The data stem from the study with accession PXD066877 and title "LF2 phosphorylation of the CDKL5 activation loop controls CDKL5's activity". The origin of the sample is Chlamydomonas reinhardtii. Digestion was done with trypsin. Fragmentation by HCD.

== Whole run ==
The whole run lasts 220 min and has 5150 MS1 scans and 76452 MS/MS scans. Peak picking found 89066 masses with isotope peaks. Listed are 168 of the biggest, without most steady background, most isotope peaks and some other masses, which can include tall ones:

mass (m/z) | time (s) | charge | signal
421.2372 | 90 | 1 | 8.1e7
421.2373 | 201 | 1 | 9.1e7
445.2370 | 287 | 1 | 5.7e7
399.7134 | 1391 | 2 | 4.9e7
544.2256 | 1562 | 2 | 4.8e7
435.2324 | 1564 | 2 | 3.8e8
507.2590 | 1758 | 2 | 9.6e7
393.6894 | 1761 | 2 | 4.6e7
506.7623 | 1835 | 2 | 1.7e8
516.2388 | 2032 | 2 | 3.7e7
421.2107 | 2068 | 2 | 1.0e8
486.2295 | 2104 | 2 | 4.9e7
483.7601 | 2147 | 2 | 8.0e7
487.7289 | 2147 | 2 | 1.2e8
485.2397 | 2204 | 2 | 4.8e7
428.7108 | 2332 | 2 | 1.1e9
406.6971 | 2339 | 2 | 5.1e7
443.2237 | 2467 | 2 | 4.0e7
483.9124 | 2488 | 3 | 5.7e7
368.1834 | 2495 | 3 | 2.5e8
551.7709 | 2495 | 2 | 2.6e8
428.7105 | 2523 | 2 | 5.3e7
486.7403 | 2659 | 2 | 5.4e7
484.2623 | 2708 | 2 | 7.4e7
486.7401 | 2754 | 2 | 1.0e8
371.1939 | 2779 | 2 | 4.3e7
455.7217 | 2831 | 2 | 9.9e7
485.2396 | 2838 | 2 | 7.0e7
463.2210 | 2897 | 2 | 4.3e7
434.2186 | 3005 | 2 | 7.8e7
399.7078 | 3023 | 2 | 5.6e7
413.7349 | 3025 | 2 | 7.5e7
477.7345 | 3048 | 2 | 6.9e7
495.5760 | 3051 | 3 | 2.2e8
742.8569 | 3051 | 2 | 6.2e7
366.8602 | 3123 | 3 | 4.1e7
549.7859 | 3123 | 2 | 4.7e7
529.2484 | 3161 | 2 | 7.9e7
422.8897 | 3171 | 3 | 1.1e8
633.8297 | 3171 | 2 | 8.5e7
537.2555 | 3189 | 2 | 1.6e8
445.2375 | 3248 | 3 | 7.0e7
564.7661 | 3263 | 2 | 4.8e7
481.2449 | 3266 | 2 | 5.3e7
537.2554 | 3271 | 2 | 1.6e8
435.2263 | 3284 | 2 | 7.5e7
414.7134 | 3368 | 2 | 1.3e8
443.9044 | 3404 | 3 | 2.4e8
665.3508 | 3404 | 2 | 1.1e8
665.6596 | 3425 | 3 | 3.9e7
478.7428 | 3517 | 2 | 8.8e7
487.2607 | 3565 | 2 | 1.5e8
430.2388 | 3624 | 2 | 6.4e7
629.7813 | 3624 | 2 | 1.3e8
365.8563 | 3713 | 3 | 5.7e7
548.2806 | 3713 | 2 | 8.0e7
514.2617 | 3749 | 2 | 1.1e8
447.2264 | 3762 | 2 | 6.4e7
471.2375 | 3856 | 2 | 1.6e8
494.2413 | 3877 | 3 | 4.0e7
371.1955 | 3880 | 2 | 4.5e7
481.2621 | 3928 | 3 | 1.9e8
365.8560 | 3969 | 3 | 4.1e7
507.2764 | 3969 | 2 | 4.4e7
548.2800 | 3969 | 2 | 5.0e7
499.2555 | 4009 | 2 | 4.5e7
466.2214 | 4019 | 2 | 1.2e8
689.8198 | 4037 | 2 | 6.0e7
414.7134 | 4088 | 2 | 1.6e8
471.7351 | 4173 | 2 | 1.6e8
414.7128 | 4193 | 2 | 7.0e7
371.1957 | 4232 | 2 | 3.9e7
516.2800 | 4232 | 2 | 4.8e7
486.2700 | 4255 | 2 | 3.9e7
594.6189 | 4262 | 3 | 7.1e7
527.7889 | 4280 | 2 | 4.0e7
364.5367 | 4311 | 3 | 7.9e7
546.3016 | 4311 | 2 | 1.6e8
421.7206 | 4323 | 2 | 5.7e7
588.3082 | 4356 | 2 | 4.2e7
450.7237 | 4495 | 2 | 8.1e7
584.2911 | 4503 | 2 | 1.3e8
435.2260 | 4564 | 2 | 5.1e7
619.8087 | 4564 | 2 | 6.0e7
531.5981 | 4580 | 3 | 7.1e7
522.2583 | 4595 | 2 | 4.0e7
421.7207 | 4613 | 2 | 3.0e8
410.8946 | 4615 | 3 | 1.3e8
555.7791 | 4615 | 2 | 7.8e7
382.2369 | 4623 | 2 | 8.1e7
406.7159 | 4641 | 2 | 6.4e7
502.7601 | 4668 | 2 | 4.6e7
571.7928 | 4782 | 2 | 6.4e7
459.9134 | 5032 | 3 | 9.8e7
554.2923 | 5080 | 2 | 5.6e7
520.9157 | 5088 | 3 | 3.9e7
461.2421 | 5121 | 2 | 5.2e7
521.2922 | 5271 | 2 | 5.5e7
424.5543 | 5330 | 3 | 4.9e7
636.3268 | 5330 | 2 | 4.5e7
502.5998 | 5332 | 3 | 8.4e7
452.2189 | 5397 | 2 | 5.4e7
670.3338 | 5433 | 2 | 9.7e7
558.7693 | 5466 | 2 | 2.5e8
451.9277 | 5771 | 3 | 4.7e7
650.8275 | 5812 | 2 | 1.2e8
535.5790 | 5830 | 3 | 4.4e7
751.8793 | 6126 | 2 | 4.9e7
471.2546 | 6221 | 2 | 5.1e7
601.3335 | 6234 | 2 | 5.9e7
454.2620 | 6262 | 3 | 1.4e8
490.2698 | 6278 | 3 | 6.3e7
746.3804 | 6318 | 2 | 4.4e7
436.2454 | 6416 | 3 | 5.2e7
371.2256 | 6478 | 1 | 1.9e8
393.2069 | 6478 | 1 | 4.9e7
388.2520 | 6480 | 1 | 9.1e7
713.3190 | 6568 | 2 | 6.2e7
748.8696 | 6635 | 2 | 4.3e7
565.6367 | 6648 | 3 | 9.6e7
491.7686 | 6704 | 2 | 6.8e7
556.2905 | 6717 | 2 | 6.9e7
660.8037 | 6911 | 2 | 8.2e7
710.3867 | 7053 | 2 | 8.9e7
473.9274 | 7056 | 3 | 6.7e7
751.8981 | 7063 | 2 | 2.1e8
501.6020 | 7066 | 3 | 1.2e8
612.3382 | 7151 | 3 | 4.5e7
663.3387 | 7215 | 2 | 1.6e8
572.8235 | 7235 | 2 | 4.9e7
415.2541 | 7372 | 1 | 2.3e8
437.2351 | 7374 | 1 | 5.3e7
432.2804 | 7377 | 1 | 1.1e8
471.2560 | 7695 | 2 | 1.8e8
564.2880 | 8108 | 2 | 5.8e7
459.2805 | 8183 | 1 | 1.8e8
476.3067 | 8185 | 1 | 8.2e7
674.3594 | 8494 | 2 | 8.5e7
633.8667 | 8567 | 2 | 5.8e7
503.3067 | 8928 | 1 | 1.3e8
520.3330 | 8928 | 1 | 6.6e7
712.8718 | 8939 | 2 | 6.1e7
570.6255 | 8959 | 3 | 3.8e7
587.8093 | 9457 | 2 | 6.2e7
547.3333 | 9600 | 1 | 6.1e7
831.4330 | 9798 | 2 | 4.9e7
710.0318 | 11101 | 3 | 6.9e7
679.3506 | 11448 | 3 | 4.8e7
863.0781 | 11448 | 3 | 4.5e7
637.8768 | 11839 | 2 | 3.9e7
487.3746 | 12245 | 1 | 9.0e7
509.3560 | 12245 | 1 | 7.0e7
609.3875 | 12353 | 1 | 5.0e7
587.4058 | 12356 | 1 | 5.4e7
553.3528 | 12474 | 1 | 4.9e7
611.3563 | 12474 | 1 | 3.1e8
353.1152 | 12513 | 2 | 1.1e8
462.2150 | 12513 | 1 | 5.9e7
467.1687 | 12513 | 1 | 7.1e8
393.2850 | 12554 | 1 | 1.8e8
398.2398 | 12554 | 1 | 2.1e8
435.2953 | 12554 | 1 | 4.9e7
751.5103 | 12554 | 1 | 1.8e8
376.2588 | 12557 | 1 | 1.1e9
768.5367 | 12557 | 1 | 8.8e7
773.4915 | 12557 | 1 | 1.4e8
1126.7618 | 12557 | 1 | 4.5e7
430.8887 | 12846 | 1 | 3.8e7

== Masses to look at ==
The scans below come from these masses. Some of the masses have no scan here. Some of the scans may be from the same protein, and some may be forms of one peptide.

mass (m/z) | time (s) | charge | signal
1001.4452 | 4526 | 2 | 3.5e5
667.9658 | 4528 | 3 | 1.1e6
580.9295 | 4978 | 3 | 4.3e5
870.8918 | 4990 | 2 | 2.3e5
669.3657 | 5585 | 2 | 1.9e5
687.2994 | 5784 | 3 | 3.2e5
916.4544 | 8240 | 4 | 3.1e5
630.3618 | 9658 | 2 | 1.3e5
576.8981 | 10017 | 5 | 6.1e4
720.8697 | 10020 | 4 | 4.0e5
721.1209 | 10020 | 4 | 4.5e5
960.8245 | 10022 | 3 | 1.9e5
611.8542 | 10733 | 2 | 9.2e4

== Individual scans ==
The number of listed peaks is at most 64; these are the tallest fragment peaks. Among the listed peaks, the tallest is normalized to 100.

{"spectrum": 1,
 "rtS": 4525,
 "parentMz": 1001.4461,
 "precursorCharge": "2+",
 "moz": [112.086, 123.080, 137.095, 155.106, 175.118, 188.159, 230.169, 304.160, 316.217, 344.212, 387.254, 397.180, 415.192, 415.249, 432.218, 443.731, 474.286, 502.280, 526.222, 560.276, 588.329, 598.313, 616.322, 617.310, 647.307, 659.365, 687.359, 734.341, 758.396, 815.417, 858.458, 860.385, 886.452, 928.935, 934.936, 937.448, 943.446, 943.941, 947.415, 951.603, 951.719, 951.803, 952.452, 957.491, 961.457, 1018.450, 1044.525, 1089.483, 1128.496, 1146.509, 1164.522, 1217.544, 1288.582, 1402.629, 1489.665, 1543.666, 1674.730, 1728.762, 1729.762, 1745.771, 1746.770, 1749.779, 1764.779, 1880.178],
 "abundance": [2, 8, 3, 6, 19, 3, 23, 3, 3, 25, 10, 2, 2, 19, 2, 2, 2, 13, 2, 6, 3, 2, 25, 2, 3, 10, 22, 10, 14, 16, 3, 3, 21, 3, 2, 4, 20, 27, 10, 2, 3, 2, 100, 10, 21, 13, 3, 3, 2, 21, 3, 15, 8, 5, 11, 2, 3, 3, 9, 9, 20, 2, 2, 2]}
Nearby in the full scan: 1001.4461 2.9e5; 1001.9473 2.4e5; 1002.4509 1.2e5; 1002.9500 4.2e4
Marked peaks: 952.452 -> precursor-98^2+ | 616.322 -> b4 | 344.212 -> b1 | 230.169 -> tag ion | 687.359 -> b5 | 886.452 -> b8 | 1146.509 -> y13-98 | 175.118 -> y1 | 415.249 -> b2 | 815.417 -> b7 | 1217.544 -> y14-98 | 758.396 -> b6 | 1018.450 -> y11-98 | 502.280 -> b3 | 1489.665 -> y17-98 | 957.491 -> b9 | 947.415 -> y10-98 | 734.341 -> y7 | 659.365 -> a5 | 387.254 -> a2 | 1288.582 -> y15-98 | 560.276 -> y5 | 1402.629 -> y16-98 | 316.217 -> a1 | 860.385 -> y9-98 | 858.458 -> a8 | 647.307 -> y6 | 304.160 -> y2 | 588.329 -> a4 | 1089.483 -> y12-98 | 1044.525 -> b10 | 432.218 -> y3 | 415.192 -> y3-17 | 112.086 -> imm(R-17) | 474.286 -> a3 | 598.313 -> b4-18
Assignment: (tmt)-NASNAAGAASGS(ph)SSGAQER, probability 0.95
Source protein: JmjC domain-containing protein (CHLRE_03g175750v5, A0A2K3DXE4)

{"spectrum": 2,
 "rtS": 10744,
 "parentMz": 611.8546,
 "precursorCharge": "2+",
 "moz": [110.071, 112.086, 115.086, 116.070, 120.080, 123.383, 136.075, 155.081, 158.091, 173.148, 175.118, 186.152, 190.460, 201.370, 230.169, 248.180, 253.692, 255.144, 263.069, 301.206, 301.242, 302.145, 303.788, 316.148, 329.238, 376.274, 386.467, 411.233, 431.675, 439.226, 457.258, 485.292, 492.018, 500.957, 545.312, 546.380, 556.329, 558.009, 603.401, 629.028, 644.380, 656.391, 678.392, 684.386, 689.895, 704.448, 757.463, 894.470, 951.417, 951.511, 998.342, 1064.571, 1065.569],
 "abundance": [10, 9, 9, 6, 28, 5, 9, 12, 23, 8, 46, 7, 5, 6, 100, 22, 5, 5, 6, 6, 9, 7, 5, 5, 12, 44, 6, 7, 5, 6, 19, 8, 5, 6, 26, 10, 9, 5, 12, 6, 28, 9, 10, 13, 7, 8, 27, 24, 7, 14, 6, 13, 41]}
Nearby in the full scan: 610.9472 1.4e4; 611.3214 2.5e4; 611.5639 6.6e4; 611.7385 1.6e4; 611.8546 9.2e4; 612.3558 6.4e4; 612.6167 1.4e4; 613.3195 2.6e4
Marked peaks: 230.169 -> tag ion | 175.118 -> y1 | 644.380 -> b4 | 120.080 -> imm(F) | 757.463 -> b5 | 545.312 -> b3 | 894.470 -> y8 | 158.091 -> y1-17 | 329.238 -> b1 | 678.392 -> y6 | 112.086 -> imm(R-17) | 301.242 -> a1 | 302.145 -> y3-17 | 439.226 -> y8-17^2+ | 316.148 -> int. SEV
Assignment: (tmt)-VSEVLFSGR, probability 0.65
Source protein: thermospermine synthase (SPS1m, D5LAY0), if the peptide is right

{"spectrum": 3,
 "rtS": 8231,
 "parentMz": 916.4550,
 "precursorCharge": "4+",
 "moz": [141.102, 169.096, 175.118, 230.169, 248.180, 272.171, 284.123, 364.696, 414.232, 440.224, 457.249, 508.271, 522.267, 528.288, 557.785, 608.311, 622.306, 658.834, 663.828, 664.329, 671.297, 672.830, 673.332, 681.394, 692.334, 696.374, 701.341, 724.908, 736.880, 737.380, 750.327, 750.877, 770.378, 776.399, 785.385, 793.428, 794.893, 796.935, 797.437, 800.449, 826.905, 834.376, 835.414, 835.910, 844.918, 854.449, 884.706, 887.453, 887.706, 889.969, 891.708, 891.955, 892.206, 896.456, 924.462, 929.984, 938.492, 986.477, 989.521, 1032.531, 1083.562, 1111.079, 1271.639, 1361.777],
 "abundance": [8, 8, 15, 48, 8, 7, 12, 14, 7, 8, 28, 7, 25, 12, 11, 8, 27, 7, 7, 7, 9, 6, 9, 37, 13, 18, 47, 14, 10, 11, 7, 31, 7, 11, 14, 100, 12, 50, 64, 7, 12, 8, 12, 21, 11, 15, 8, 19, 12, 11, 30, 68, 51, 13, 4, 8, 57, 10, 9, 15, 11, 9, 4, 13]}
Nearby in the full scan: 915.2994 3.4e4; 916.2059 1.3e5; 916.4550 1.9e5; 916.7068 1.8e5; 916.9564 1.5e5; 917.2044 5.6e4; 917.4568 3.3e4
Marked peaks: 793.428 -> y9 | 891.955 -> precursor-98^4+ 13C | 797.437 -> y15^2+ 13C | 938.492 -> y18^2+ | 892.206 -> precursor-98^4+ 13C2 | 796.935 -> y15^2+ | 230.169 -> tag ion | 701.341 -> b12-98^2+ | 681.394 -> y12^2+ | 750.877 -> b13-98^2+ | 891.708 -> precursor-98^4+ | 457.249 -> y5 | 622.306 -> b10-98^2+ | 522.267 -> b8-98^2+ | 696.374 -> y8 | 1032.531 -> y20^2+ | 175.118 -> y1 | 854.449 -> y16^2+ | 724.908 -> y13^2+ | 364.696 -> b5-98^2+ | 1361.777 -> y12 | 284.123 -> int. PAD | 528.288 -> y6 | 776.399 -> y9-17 | 889.969 -> y17^2+ | 557.785 -> b9-98^2+ | 844.918 -> b15-98^2+ | 986.477 -> b18-98^2+ | 671.297 -> b10^2+ | 673.332 -> b11-98^2+ 13C | 440.224 -> y5-17 | 169.096 -> int. PA | 141.102 -> int. PA-28 | 929.984 -> y18-17^2+ | 834.376 -> b14-18^2+ | 414.232 -> b6-98^2+ | 750.327 -> b12^2+ | 672.830 -> b11-98^2+
Assignment: (tmt)-GS(ph)SREVSEAETGVSTPADGSSPNK(tmt)PPAAPAGGR isolated at M+1, probability 0.50; else (tmt)-GSS(ph)REVSEAETGVSTPADGSSPNK(tmt)PPAAPAGGR isolated at M+1, probability 0.45
Source protein: non-specific serine/threonine protein kinase (Q6UPR3)

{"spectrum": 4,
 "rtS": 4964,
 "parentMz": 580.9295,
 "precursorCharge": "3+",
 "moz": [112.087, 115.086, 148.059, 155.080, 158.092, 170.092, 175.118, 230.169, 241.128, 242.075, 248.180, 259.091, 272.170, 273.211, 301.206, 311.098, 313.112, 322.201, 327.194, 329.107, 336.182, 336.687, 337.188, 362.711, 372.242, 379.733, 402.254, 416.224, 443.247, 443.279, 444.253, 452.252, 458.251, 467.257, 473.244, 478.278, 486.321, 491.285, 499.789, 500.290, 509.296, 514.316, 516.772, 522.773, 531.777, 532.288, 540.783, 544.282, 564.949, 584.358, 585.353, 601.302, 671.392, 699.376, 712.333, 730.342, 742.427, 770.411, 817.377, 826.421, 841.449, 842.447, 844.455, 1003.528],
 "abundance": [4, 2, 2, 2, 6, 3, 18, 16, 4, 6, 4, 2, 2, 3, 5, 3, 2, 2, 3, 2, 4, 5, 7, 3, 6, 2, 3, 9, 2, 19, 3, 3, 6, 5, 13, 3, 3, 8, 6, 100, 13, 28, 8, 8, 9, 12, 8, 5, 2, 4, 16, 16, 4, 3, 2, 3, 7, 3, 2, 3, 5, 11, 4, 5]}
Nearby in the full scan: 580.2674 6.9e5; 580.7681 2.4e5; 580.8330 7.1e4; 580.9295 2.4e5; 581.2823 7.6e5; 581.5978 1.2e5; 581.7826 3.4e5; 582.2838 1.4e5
Marked peaks: 514.316 -> b4 | 443.279 -> b3 | 175.118 -> y1 | 601.302 -> y7 | 585.353 -> b5 | 230.169 -> tag ion | 473.244 -> y5 | 416.224 -> y4 | 372.242 -> b2 | 158.092 -> y1-17 | 301.206 -> b1 | 544.282 -> y6 | 112.087 -> imm(R-17) | 273.211 -> a1 | 730.342 -> y8 | 826.421 -> b8-98 | 486.321 -> a4 | 817.377 -> y9 | 712.333 -> y8-18
Assignment: (tmt)-AAAAAGS(ph)DSEGAGPSGR, probability 0.95
Source protein: non-specific serine/threonine protein kinase (Q6UPR3)

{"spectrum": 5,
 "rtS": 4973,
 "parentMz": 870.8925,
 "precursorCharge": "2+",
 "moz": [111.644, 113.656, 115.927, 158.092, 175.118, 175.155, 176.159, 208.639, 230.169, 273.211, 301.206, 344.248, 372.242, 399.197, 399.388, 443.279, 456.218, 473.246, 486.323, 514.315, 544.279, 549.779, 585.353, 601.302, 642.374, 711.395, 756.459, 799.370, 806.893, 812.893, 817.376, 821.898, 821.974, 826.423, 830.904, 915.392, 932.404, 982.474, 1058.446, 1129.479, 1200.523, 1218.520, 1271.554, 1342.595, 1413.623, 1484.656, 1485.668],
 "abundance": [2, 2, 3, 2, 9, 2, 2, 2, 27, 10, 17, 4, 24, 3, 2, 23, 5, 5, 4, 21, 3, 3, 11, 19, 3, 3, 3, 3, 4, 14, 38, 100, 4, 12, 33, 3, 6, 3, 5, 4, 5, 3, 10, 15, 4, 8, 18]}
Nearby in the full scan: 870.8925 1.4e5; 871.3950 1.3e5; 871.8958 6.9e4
Same neutral mass as scan 4, at another charge and at about the same time. Shared peaks include scan 4's b3, b4, b5, y1, y5, y6, y7 and y9.
Marked peaks: 821.898 -> precursor-98^2+ | 817.376 -> y9 | 230.169 -> tag ion | 372.242 -> b2 | 443.279 -> b3 | 514.315 -> b4 | 601.302 -> y7 | 301.206 -> b1 | 1342.595 -> y16-98 | 826.423 -> b8-98 | 585.353 -> b5 | 273.211 -> a1 | 1271.554 -> y15-98 | 175.118 -> y1 | 932.404 -> y10 | 456.218 -> y5-17 | 1058.446 -> y12-98 | 1200.523 -> y14-98 | 473.246 -> y5 | 344.248 -> a2 | 1129.479 -> y13-98 | 486.323 -> a4 | 642.374 -> b6 | 544.279 -> y6 | 399.197 -> y4-17 | 799.370 -> y9-18 | 711.395 -> b7-98 | 158.092 -> y1-17
Assignment: (tmt)-AAAAAGS(ph)DSEGAGPSGR, probability 0.99
Source protein: non-specific serine/threonine protein kinase (Q6UPR3)

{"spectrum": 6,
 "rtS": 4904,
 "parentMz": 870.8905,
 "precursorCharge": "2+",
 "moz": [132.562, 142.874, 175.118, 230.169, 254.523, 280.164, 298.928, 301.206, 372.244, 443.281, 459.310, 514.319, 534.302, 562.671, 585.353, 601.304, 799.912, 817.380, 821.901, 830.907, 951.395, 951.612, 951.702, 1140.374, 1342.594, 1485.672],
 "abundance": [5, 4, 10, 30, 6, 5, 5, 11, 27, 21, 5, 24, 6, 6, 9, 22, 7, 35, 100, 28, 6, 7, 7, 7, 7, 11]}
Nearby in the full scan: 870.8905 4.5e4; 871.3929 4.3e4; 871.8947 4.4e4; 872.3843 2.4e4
The same neutral mass as scan 4, in a different charge state. The peaks in common include scan 4's b1, b2, b3, b4, b5, y1, y7 and y9.
Marked peaks: 821.901 -> precursor-98^2+ | 817.380 -> y9 | 230.169 -> tag ion | 372.244 -> b2 | 514.319 -> b4 | 601.304 -> y7 | 443.281 -> b3 | 301.206 -> b1 | 175.118 -> y1 | 585.353 -> b5 | 1342.594 -> y16-98
Assignment: (tmt)-AAAAAGS(ph)DSEGAGPSGR, probability 0.98
Source protein: non-specific serine/threonine protein kinase (Q6UPR3)

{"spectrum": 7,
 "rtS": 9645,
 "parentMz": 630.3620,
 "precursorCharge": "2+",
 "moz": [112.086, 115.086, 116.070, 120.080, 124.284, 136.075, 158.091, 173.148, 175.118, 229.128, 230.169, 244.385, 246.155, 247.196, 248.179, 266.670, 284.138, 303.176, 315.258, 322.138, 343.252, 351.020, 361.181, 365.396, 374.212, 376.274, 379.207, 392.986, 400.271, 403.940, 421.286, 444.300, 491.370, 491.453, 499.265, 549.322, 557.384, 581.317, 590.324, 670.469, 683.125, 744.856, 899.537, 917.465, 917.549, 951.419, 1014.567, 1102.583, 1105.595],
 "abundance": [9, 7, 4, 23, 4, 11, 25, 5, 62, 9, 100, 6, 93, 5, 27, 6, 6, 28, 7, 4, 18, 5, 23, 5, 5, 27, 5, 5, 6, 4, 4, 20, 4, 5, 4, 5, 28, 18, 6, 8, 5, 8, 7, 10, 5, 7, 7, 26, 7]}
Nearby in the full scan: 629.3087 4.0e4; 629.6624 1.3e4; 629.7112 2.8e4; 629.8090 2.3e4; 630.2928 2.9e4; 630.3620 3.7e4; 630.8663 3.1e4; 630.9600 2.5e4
Marked peaks: 230.169 -> tag ion | 246.155 -> y2 | 175.118 -> y1 | 557.384 -> b3 | 158.091 -> y1-17 | 361.181 -> y3 | 444.300 -> b2 | 343.252 -> b1 | 917.465 -> y8 | 112.086 -> imm(R-17) | 229.128 -> y2-17 | 670.469 -> b4 | 899.537 -> b6 | 1014.567 -> b7 | 315.258 -> a1
Assignment: (tmt)-LTLINDDAR, probability 0.99
Source protein: thermospermine synthase (SPS1m, D5LAY0)

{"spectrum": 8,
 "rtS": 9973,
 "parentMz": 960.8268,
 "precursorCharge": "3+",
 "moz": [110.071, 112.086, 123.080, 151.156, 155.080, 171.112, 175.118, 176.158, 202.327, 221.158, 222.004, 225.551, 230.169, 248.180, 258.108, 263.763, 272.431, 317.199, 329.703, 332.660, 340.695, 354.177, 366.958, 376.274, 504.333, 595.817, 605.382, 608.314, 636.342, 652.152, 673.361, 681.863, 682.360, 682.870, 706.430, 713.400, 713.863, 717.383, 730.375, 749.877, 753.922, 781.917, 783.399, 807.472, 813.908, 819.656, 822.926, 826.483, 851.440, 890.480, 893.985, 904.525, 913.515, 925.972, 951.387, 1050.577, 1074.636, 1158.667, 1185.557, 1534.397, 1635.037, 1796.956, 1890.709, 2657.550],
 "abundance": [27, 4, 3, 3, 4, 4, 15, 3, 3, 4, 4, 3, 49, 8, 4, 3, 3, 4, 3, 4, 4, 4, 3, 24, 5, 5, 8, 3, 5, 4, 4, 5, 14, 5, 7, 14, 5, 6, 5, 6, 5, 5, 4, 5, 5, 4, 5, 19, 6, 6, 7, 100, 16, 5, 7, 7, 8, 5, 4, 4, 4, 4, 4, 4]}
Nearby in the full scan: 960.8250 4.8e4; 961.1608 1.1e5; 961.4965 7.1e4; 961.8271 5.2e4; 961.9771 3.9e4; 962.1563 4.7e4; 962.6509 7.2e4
Marked peaks: 904.525 -> y6 | 230.169 -> tag ion | 110.071 -> imm(H) | 376.274 -> y1 | 826.483 -> b6-64 | 913.515 -> b7-64 | 713.400 -> b5-64 | 605.382 -> y3 | 1074.636 -> y8 | 1050.577 -> b8-64 | 706.430 -> y4 | 890.480 -> b6 | 504.333 -> y2 | 713.863 -> b12^2+ | 807.472 -> y5 | 354.177 -> int. PGAQ | 608.314 -> b9^2+
Assignment: (tmt)-M(ox)GETILSHTGPGAQT(ph)GIPTTTQK(tmt), probability 0.90
Source protein: Uncharacterized protein (CHLRE_11g469000v5, A8JC52)

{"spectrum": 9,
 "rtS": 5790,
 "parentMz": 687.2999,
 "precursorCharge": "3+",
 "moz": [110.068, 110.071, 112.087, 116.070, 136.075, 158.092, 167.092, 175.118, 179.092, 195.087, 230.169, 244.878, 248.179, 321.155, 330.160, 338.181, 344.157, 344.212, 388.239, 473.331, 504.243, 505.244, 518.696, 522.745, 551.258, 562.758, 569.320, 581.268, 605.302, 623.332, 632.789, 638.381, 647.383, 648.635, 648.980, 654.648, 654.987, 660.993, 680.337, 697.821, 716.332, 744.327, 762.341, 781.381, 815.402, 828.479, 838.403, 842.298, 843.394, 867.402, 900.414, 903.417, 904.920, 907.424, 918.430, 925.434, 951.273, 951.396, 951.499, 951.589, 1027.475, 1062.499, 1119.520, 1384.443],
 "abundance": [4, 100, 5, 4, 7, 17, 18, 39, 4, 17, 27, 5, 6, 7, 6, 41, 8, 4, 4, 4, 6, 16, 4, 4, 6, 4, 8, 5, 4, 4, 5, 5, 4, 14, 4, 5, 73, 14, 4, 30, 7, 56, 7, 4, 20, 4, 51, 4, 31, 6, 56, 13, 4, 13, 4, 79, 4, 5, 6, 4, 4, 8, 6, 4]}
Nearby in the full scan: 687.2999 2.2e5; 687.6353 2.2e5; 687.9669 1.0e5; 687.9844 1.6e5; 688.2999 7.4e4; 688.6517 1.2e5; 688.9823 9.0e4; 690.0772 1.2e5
Marked peaks: 110.071 -> imm(H) | 925.434 -> y8 | 744.327 -> b6-98 | 900.414 -> b8-98 | 838.403 -> y7 | 338.181 -> y2 | 175.118 -> y1 | 843.394 -> b7-98 | 230.169 -> tag ion | 167.092 -> int. GH-28 | 158.092 -> y1-17 | 195.087 -> int. GH | 907.424 -> y8-18 | 1062.499 -> y9 | 136.075 -> imm(Y) | 321.155 -> y2-17 | 1119.520 -> y10 | 504.243 -> b2 | 551.258 -> y10-18^2+ | 581.268 -> y4 | 112.087 -> imm(R-17) | 344.212 -> b1 | 680.337 -> y5 | 562.758 -> b10-98^2+ | 842.298 -> b6 | 781.381 -> y6 | 522.745 -> y9-18^2+
Assignment: (tmt)-NC(cam)GS(ph)GGVGHSGTVNEYR, probability 0.99
Source protein: Uncharacterized protein (CHLRE_11g469000v5, A8JC52)

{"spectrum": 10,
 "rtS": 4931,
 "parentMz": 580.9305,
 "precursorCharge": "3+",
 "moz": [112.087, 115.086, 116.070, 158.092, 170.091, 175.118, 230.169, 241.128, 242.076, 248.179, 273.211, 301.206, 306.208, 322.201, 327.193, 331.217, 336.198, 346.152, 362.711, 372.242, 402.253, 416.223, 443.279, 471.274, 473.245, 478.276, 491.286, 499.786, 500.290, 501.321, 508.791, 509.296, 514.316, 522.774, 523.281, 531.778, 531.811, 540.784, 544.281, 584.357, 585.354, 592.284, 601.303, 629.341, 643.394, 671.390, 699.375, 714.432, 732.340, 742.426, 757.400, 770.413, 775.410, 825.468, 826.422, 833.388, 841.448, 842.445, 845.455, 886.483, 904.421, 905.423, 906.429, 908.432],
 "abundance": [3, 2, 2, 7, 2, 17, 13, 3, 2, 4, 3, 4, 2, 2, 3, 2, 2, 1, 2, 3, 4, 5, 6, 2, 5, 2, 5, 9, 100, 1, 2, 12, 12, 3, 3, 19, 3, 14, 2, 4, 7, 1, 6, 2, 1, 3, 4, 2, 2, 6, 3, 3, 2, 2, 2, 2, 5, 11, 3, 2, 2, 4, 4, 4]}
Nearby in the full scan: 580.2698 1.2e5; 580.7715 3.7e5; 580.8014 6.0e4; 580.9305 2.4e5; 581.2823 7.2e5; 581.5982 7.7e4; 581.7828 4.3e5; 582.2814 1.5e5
Same neutral mass as scan 5, at another charge. The peaks in common include scan 5's b2, b3, b4, b5, y1, y5, y6 and y7.
Marked peaks: 175.118 -> y1 | 230.169 -> tag ion | 514.316 -> b4 | 158.092 -> y1-17 | 585.354 -> b5 | 601.303 -> y7 | 443.279 -> b3 | 473.245 -> y5 | 416.223 -> y4 | 301.206 -> b1 | 112.087 -> imm(R-17) | 372.242 -> b2 | 273.211 -> a1 | 826.422 -> b8-98 | 544.281 -> y6
Assignment: (tmt)-AAAAAGS(ph)DSEGAGPSGR, probability 0.65; else (tmt)-AAAAAGSDS(ph)EGAGPSGR, probability 0.35
Source protein: non-specific serine/threonine protein kinase (Q6UPR3)

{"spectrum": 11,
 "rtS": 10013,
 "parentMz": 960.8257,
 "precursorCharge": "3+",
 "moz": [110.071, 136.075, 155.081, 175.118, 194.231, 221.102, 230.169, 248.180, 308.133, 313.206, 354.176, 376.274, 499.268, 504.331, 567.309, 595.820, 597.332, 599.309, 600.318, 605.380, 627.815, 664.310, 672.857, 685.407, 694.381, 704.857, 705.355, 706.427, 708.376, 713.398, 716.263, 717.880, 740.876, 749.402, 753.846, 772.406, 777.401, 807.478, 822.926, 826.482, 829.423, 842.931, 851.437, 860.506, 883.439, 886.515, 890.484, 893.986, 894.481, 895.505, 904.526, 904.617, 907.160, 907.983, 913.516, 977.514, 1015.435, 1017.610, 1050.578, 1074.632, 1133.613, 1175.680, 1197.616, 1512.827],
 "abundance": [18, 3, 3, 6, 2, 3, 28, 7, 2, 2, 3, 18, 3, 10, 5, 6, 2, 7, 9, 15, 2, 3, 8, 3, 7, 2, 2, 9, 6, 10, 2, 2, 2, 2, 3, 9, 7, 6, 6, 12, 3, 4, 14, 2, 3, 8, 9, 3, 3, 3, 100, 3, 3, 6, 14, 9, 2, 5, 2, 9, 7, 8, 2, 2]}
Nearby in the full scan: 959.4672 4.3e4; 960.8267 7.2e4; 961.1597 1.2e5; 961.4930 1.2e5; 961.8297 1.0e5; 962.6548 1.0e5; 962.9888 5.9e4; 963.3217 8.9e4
The same precursor as scan 8. A modification may sit on another residue here, which would move the fragments between the two sites. The peaks in common include that scan's b6, y1, y2, y3, y4, y5, y6 and y8.
Marked peaks: 904.526 -> y6 | 230.169 -> tag ion | 110.071 -> imm(H) | 376.274 -> y1 | 605.380 -> y3 | 913.516 -> b7-64 | 826.482 -> b6-64 | 713.398 -> b5-64 | 504.331 -> y2 | 600.318 -> b4-64 | 890.484 -> b6 | 706.427 -> y4 | 977.514 -> b7 | 1074.632 -> y8 | 1175.680 -> y9 | 886.515 -> y6-18 | 599.309 -> b9-98^2+ | 777.401 -> b5 | 807.478 -> y5 | 1017.610 -> y7 | 883.439 -> b16-98^2+ | 499.268 -> b3-64 | 664.310 -> b4 | 155.081 -> int. GP | 753.846 -> b12^2+ | 354.176 -> int. PGAQ | 705.355 -> b12-98^2+ 13C | 1050.578 -> b8-64 | 749.402 -> a5 | 704.857 -> b12-98^2+ | 627.815 -> b10-98^2+ | 1197.616 -> b9-98
Assignment: (tmt)-M(ox)GETILSHT(ph)GPGAQTGIPTTTQK(tmt), probability 0.90; else (tmt)-M(ox)GETILS(ph)HTGPGAQTGIPTTTQK(tmt), probability 0.05
Source protein: Uncharacterized protein (CHLRE_11g469000v5, A8JC52)

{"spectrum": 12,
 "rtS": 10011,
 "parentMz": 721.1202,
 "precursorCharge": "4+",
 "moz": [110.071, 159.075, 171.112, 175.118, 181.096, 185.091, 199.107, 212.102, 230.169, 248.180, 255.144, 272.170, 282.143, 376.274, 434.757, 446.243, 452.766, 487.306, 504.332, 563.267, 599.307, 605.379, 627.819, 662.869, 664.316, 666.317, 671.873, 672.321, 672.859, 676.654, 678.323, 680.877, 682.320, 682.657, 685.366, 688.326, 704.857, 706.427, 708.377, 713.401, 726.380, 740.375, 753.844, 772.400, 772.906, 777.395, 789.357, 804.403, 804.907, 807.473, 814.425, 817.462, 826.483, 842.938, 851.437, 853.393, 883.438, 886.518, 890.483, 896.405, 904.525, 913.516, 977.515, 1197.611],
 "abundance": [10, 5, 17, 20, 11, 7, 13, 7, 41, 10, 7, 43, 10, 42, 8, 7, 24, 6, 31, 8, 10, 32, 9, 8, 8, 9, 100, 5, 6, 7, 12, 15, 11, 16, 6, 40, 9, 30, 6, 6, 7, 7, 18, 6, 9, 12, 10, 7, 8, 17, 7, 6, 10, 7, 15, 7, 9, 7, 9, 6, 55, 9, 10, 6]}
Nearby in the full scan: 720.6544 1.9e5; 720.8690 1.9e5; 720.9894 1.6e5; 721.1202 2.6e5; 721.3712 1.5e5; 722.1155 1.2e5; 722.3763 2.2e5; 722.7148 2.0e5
Marked peaks: 904.525 -> y6 | 376.274 -> y1 | 230.169 -> tag ion | 605.379 -> y3 | 504.332 -> y2 | 706.427 -> y4 | 452.766 -> y6^2+ | 753.844 -> b12^2+ | 807.473 -> y5 | 171.112 -> int. GI | 199.107 -> int. PT | 777.395 -> b5 | 181.096 -> int. PT-18 | 826.483 -> b6-64 | 599.307 -> b9-98^2+ | 977.515 -> b7 | 789.357 -> b13^2+ | 110.071 -> imm(H) | 704.857 -> b12-98^2+ | 890.483 -> b6 | 883.438 -> b16-98^2+ | 627.819 -> b10-98^2+ | 913.516 -> b7-64 | 664.316 -> b4 | 804.907 -> b14-98^2+ 13C | 563.267 -> b3 | 886.518 -> y6-18 | 740.375 -> b13-98^2+ | 804.403 -> b14-98^2+ | 853.393 -> b14^2+ | 212.102 -> int. GPG | 487.306 -> y2-17 | 713.401 -> b5-64 | 1197.611 -> b9-98 | 159.075 -> int. TG
Assignment: (tmt)-M(ox)GETILSHT(ph)GPGAQTGIPTTTQK(tmt) isolated at M+1, probability 0.75; else (tmt)-M(ox)GETILS(ph)HTGPGAQTGIPTTTQK(tmt) isolated at M+1, probability 0.25
Source protein: Uncharacterized protein (CHLRE_11g469000v5, A8JC52)

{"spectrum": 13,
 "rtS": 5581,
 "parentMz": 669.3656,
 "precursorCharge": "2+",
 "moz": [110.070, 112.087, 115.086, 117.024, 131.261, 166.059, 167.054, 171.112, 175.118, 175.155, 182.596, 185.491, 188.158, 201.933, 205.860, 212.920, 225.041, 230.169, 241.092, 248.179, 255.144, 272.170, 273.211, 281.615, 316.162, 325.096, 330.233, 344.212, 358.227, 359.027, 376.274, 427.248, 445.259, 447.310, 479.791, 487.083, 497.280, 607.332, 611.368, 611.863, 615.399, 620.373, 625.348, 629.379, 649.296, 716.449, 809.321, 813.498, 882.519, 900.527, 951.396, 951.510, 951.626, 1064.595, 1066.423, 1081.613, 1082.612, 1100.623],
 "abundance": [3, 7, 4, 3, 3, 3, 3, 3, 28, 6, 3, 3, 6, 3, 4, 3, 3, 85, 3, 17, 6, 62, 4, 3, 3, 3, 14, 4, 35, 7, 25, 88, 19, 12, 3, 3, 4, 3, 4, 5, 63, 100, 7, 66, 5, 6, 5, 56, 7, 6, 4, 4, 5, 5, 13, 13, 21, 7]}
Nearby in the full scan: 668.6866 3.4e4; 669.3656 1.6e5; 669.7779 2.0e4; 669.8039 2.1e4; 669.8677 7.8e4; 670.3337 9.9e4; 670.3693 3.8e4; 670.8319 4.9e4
Marked peaks: 620.373 -> precursor-98^2+ | 427.248 -> b2-98 | 230.169 -> tag ion | 615.399 -> y4 | 813.498 -> y6 | 358.227 -> b1 | 376.274 -> y1 | 330.233 -> a1 | 447.310 -> y2 | 882.519 -> y7-98 | 625.348 -> b4-98 | 716.449 -> y5
Assignment: (tmt)-QS(ph)PTPAAK(tmt), probability 0.95
Source protein: non-specific serine/threonine protein kinase (Q6UPR3)

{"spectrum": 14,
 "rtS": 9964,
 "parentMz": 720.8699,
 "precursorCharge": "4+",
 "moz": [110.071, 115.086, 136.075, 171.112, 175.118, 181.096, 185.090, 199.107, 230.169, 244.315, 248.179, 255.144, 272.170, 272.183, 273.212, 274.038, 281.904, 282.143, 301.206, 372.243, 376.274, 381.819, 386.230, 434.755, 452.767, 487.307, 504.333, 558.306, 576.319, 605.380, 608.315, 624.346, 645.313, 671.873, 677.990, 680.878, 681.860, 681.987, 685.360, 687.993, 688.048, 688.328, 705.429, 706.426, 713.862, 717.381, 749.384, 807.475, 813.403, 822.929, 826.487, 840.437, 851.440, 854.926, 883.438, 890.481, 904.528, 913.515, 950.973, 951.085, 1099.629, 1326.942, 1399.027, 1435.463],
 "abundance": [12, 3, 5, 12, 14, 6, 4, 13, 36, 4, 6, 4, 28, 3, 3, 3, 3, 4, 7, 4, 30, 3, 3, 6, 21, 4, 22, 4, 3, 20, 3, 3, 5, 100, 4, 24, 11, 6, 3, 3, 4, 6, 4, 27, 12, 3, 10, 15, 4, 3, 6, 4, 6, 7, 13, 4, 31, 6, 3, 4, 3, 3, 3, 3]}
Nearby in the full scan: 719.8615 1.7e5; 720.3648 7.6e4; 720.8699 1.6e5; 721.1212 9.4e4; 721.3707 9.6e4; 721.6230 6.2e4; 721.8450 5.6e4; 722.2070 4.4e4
The same neutral mass as scan 11, in a different charge state. A modification may sit on another residue here, which would move the fragments between the two sites. Recurring here: scan 11's b6, y1, y2, y3, y4, y5 and y6.
Marked peaks: 230.169 -> tag ion | 904.528 -> y6 | 376.274 -> y1 | 706.426 -> y4 | 504.333 -> y2 | 452.767 -> y6^2+ | 605.380 -> y3 | 807.475 -> y5 | 883.438 -> b16-98^2+ | 713.862 -> b12^2+ | 110.071 -> imm(H) | 749.384 -> b13^2+ | 854.926 -> b15-98^2+ | 913.515 -> b7-64 | 826.487 -> b6-64 | 890.481 -> b6 | 487.307 -> y2-17 | 813.403 -> b14^2+ | 608.315 -> b9^2+
Assignment: (tmt)-M(ox)GETILSHTGPGAQT(ph)GIPTTTQK(tmt), probability 0.99
Source protein: Uncharacterized protein (CHLRE_11g469000v5, A8JC52)

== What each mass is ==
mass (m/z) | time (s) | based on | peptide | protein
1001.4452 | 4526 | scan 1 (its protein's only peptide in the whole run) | (tmt)-NASNAAGAASGS(ph)SSGAQER | JmjC domain-containing protein (A0A2K3DXE4) (rests on one peptide)
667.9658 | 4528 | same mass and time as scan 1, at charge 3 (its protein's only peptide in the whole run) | (tmt)-NASNAAGAASGS(ph)SSGAQER | JmjC domain-containing protein (A0A2K3DXE4) (rests on one peptide)
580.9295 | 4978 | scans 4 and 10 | (tmt)-AAAAAGS(ph)DSEGAGPSGR | non-specific serine/threonine protein kinase (Q6UPR3)
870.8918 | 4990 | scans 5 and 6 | (tmt)-AAAAAGS(ph)DSEGAGPSGR | non-specific serine/threonine protein kinase (Q6UPR3)
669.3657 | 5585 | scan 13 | (tmt)-QS(ph)PTPAAK(tmt) | non-specific serine/threonine protein kinase (Q6UPR3)
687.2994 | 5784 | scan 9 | (tmt)-NC(cam)GS(ph)GGVGHSGTVNEYR | Uncharacterized protein (A8JC52)
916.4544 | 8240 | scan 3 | (tmt)-GS(ph)SREVSEAETGVSTPADGSSPNK(tmt)PPAAPAGGR isolated at M+1 (site uncertain) | non-specific serine/threonine protein kinase (Q6UPR3)
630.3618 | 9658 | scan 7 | (tmt)-LTLINDDAR | SPS1m
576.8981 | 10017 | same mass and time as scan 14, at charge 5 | (tmt)-M(ox)GETILSHTGPGAQT(ph)GIPTTTQK(tmt) | Uncharacterized protein (A8JC52)
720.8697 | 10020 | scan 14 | (tmt)-M(ox)GETILSHTGPGAQT(ph)GIPTTTQK(tmt) | Uncharacterized protein (A8JC52)
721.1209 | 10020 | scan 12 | (tmt)-M(ox)GETILSHT(ph)GPGAQTGIPTTTQK(tmt) isolated at M+1 (site uncertain) | Uncharacterized protein (A8JC52)
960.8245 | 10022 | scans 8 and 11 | (tmt)-M(ox)GETILSHT(ph)GPGAQTGIPTTTQK(tmt) (site uncertain) | Uncharacterized protein (A8JC52)
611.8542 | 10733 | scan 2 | (tmt)-VSEVLFSGR (uncertain) | SPS1m, if the peptide is right

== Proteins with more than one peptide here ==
- Scans 3, 4, 5, 6, 10 and 13: 3 peptides of non-specific serine/threonine protein kinase (Q6UPR3). These scans cover residues 389-421, 668-675 and 681-697 of its 911 residues.
- Scans 8, 9, 11, 12 and 14: 2 peptides of Uncharacterized protein (CHLRE_11g469000v5, A8JC52). These scans cover residues 9-25 and 44-66 of its 238 residues.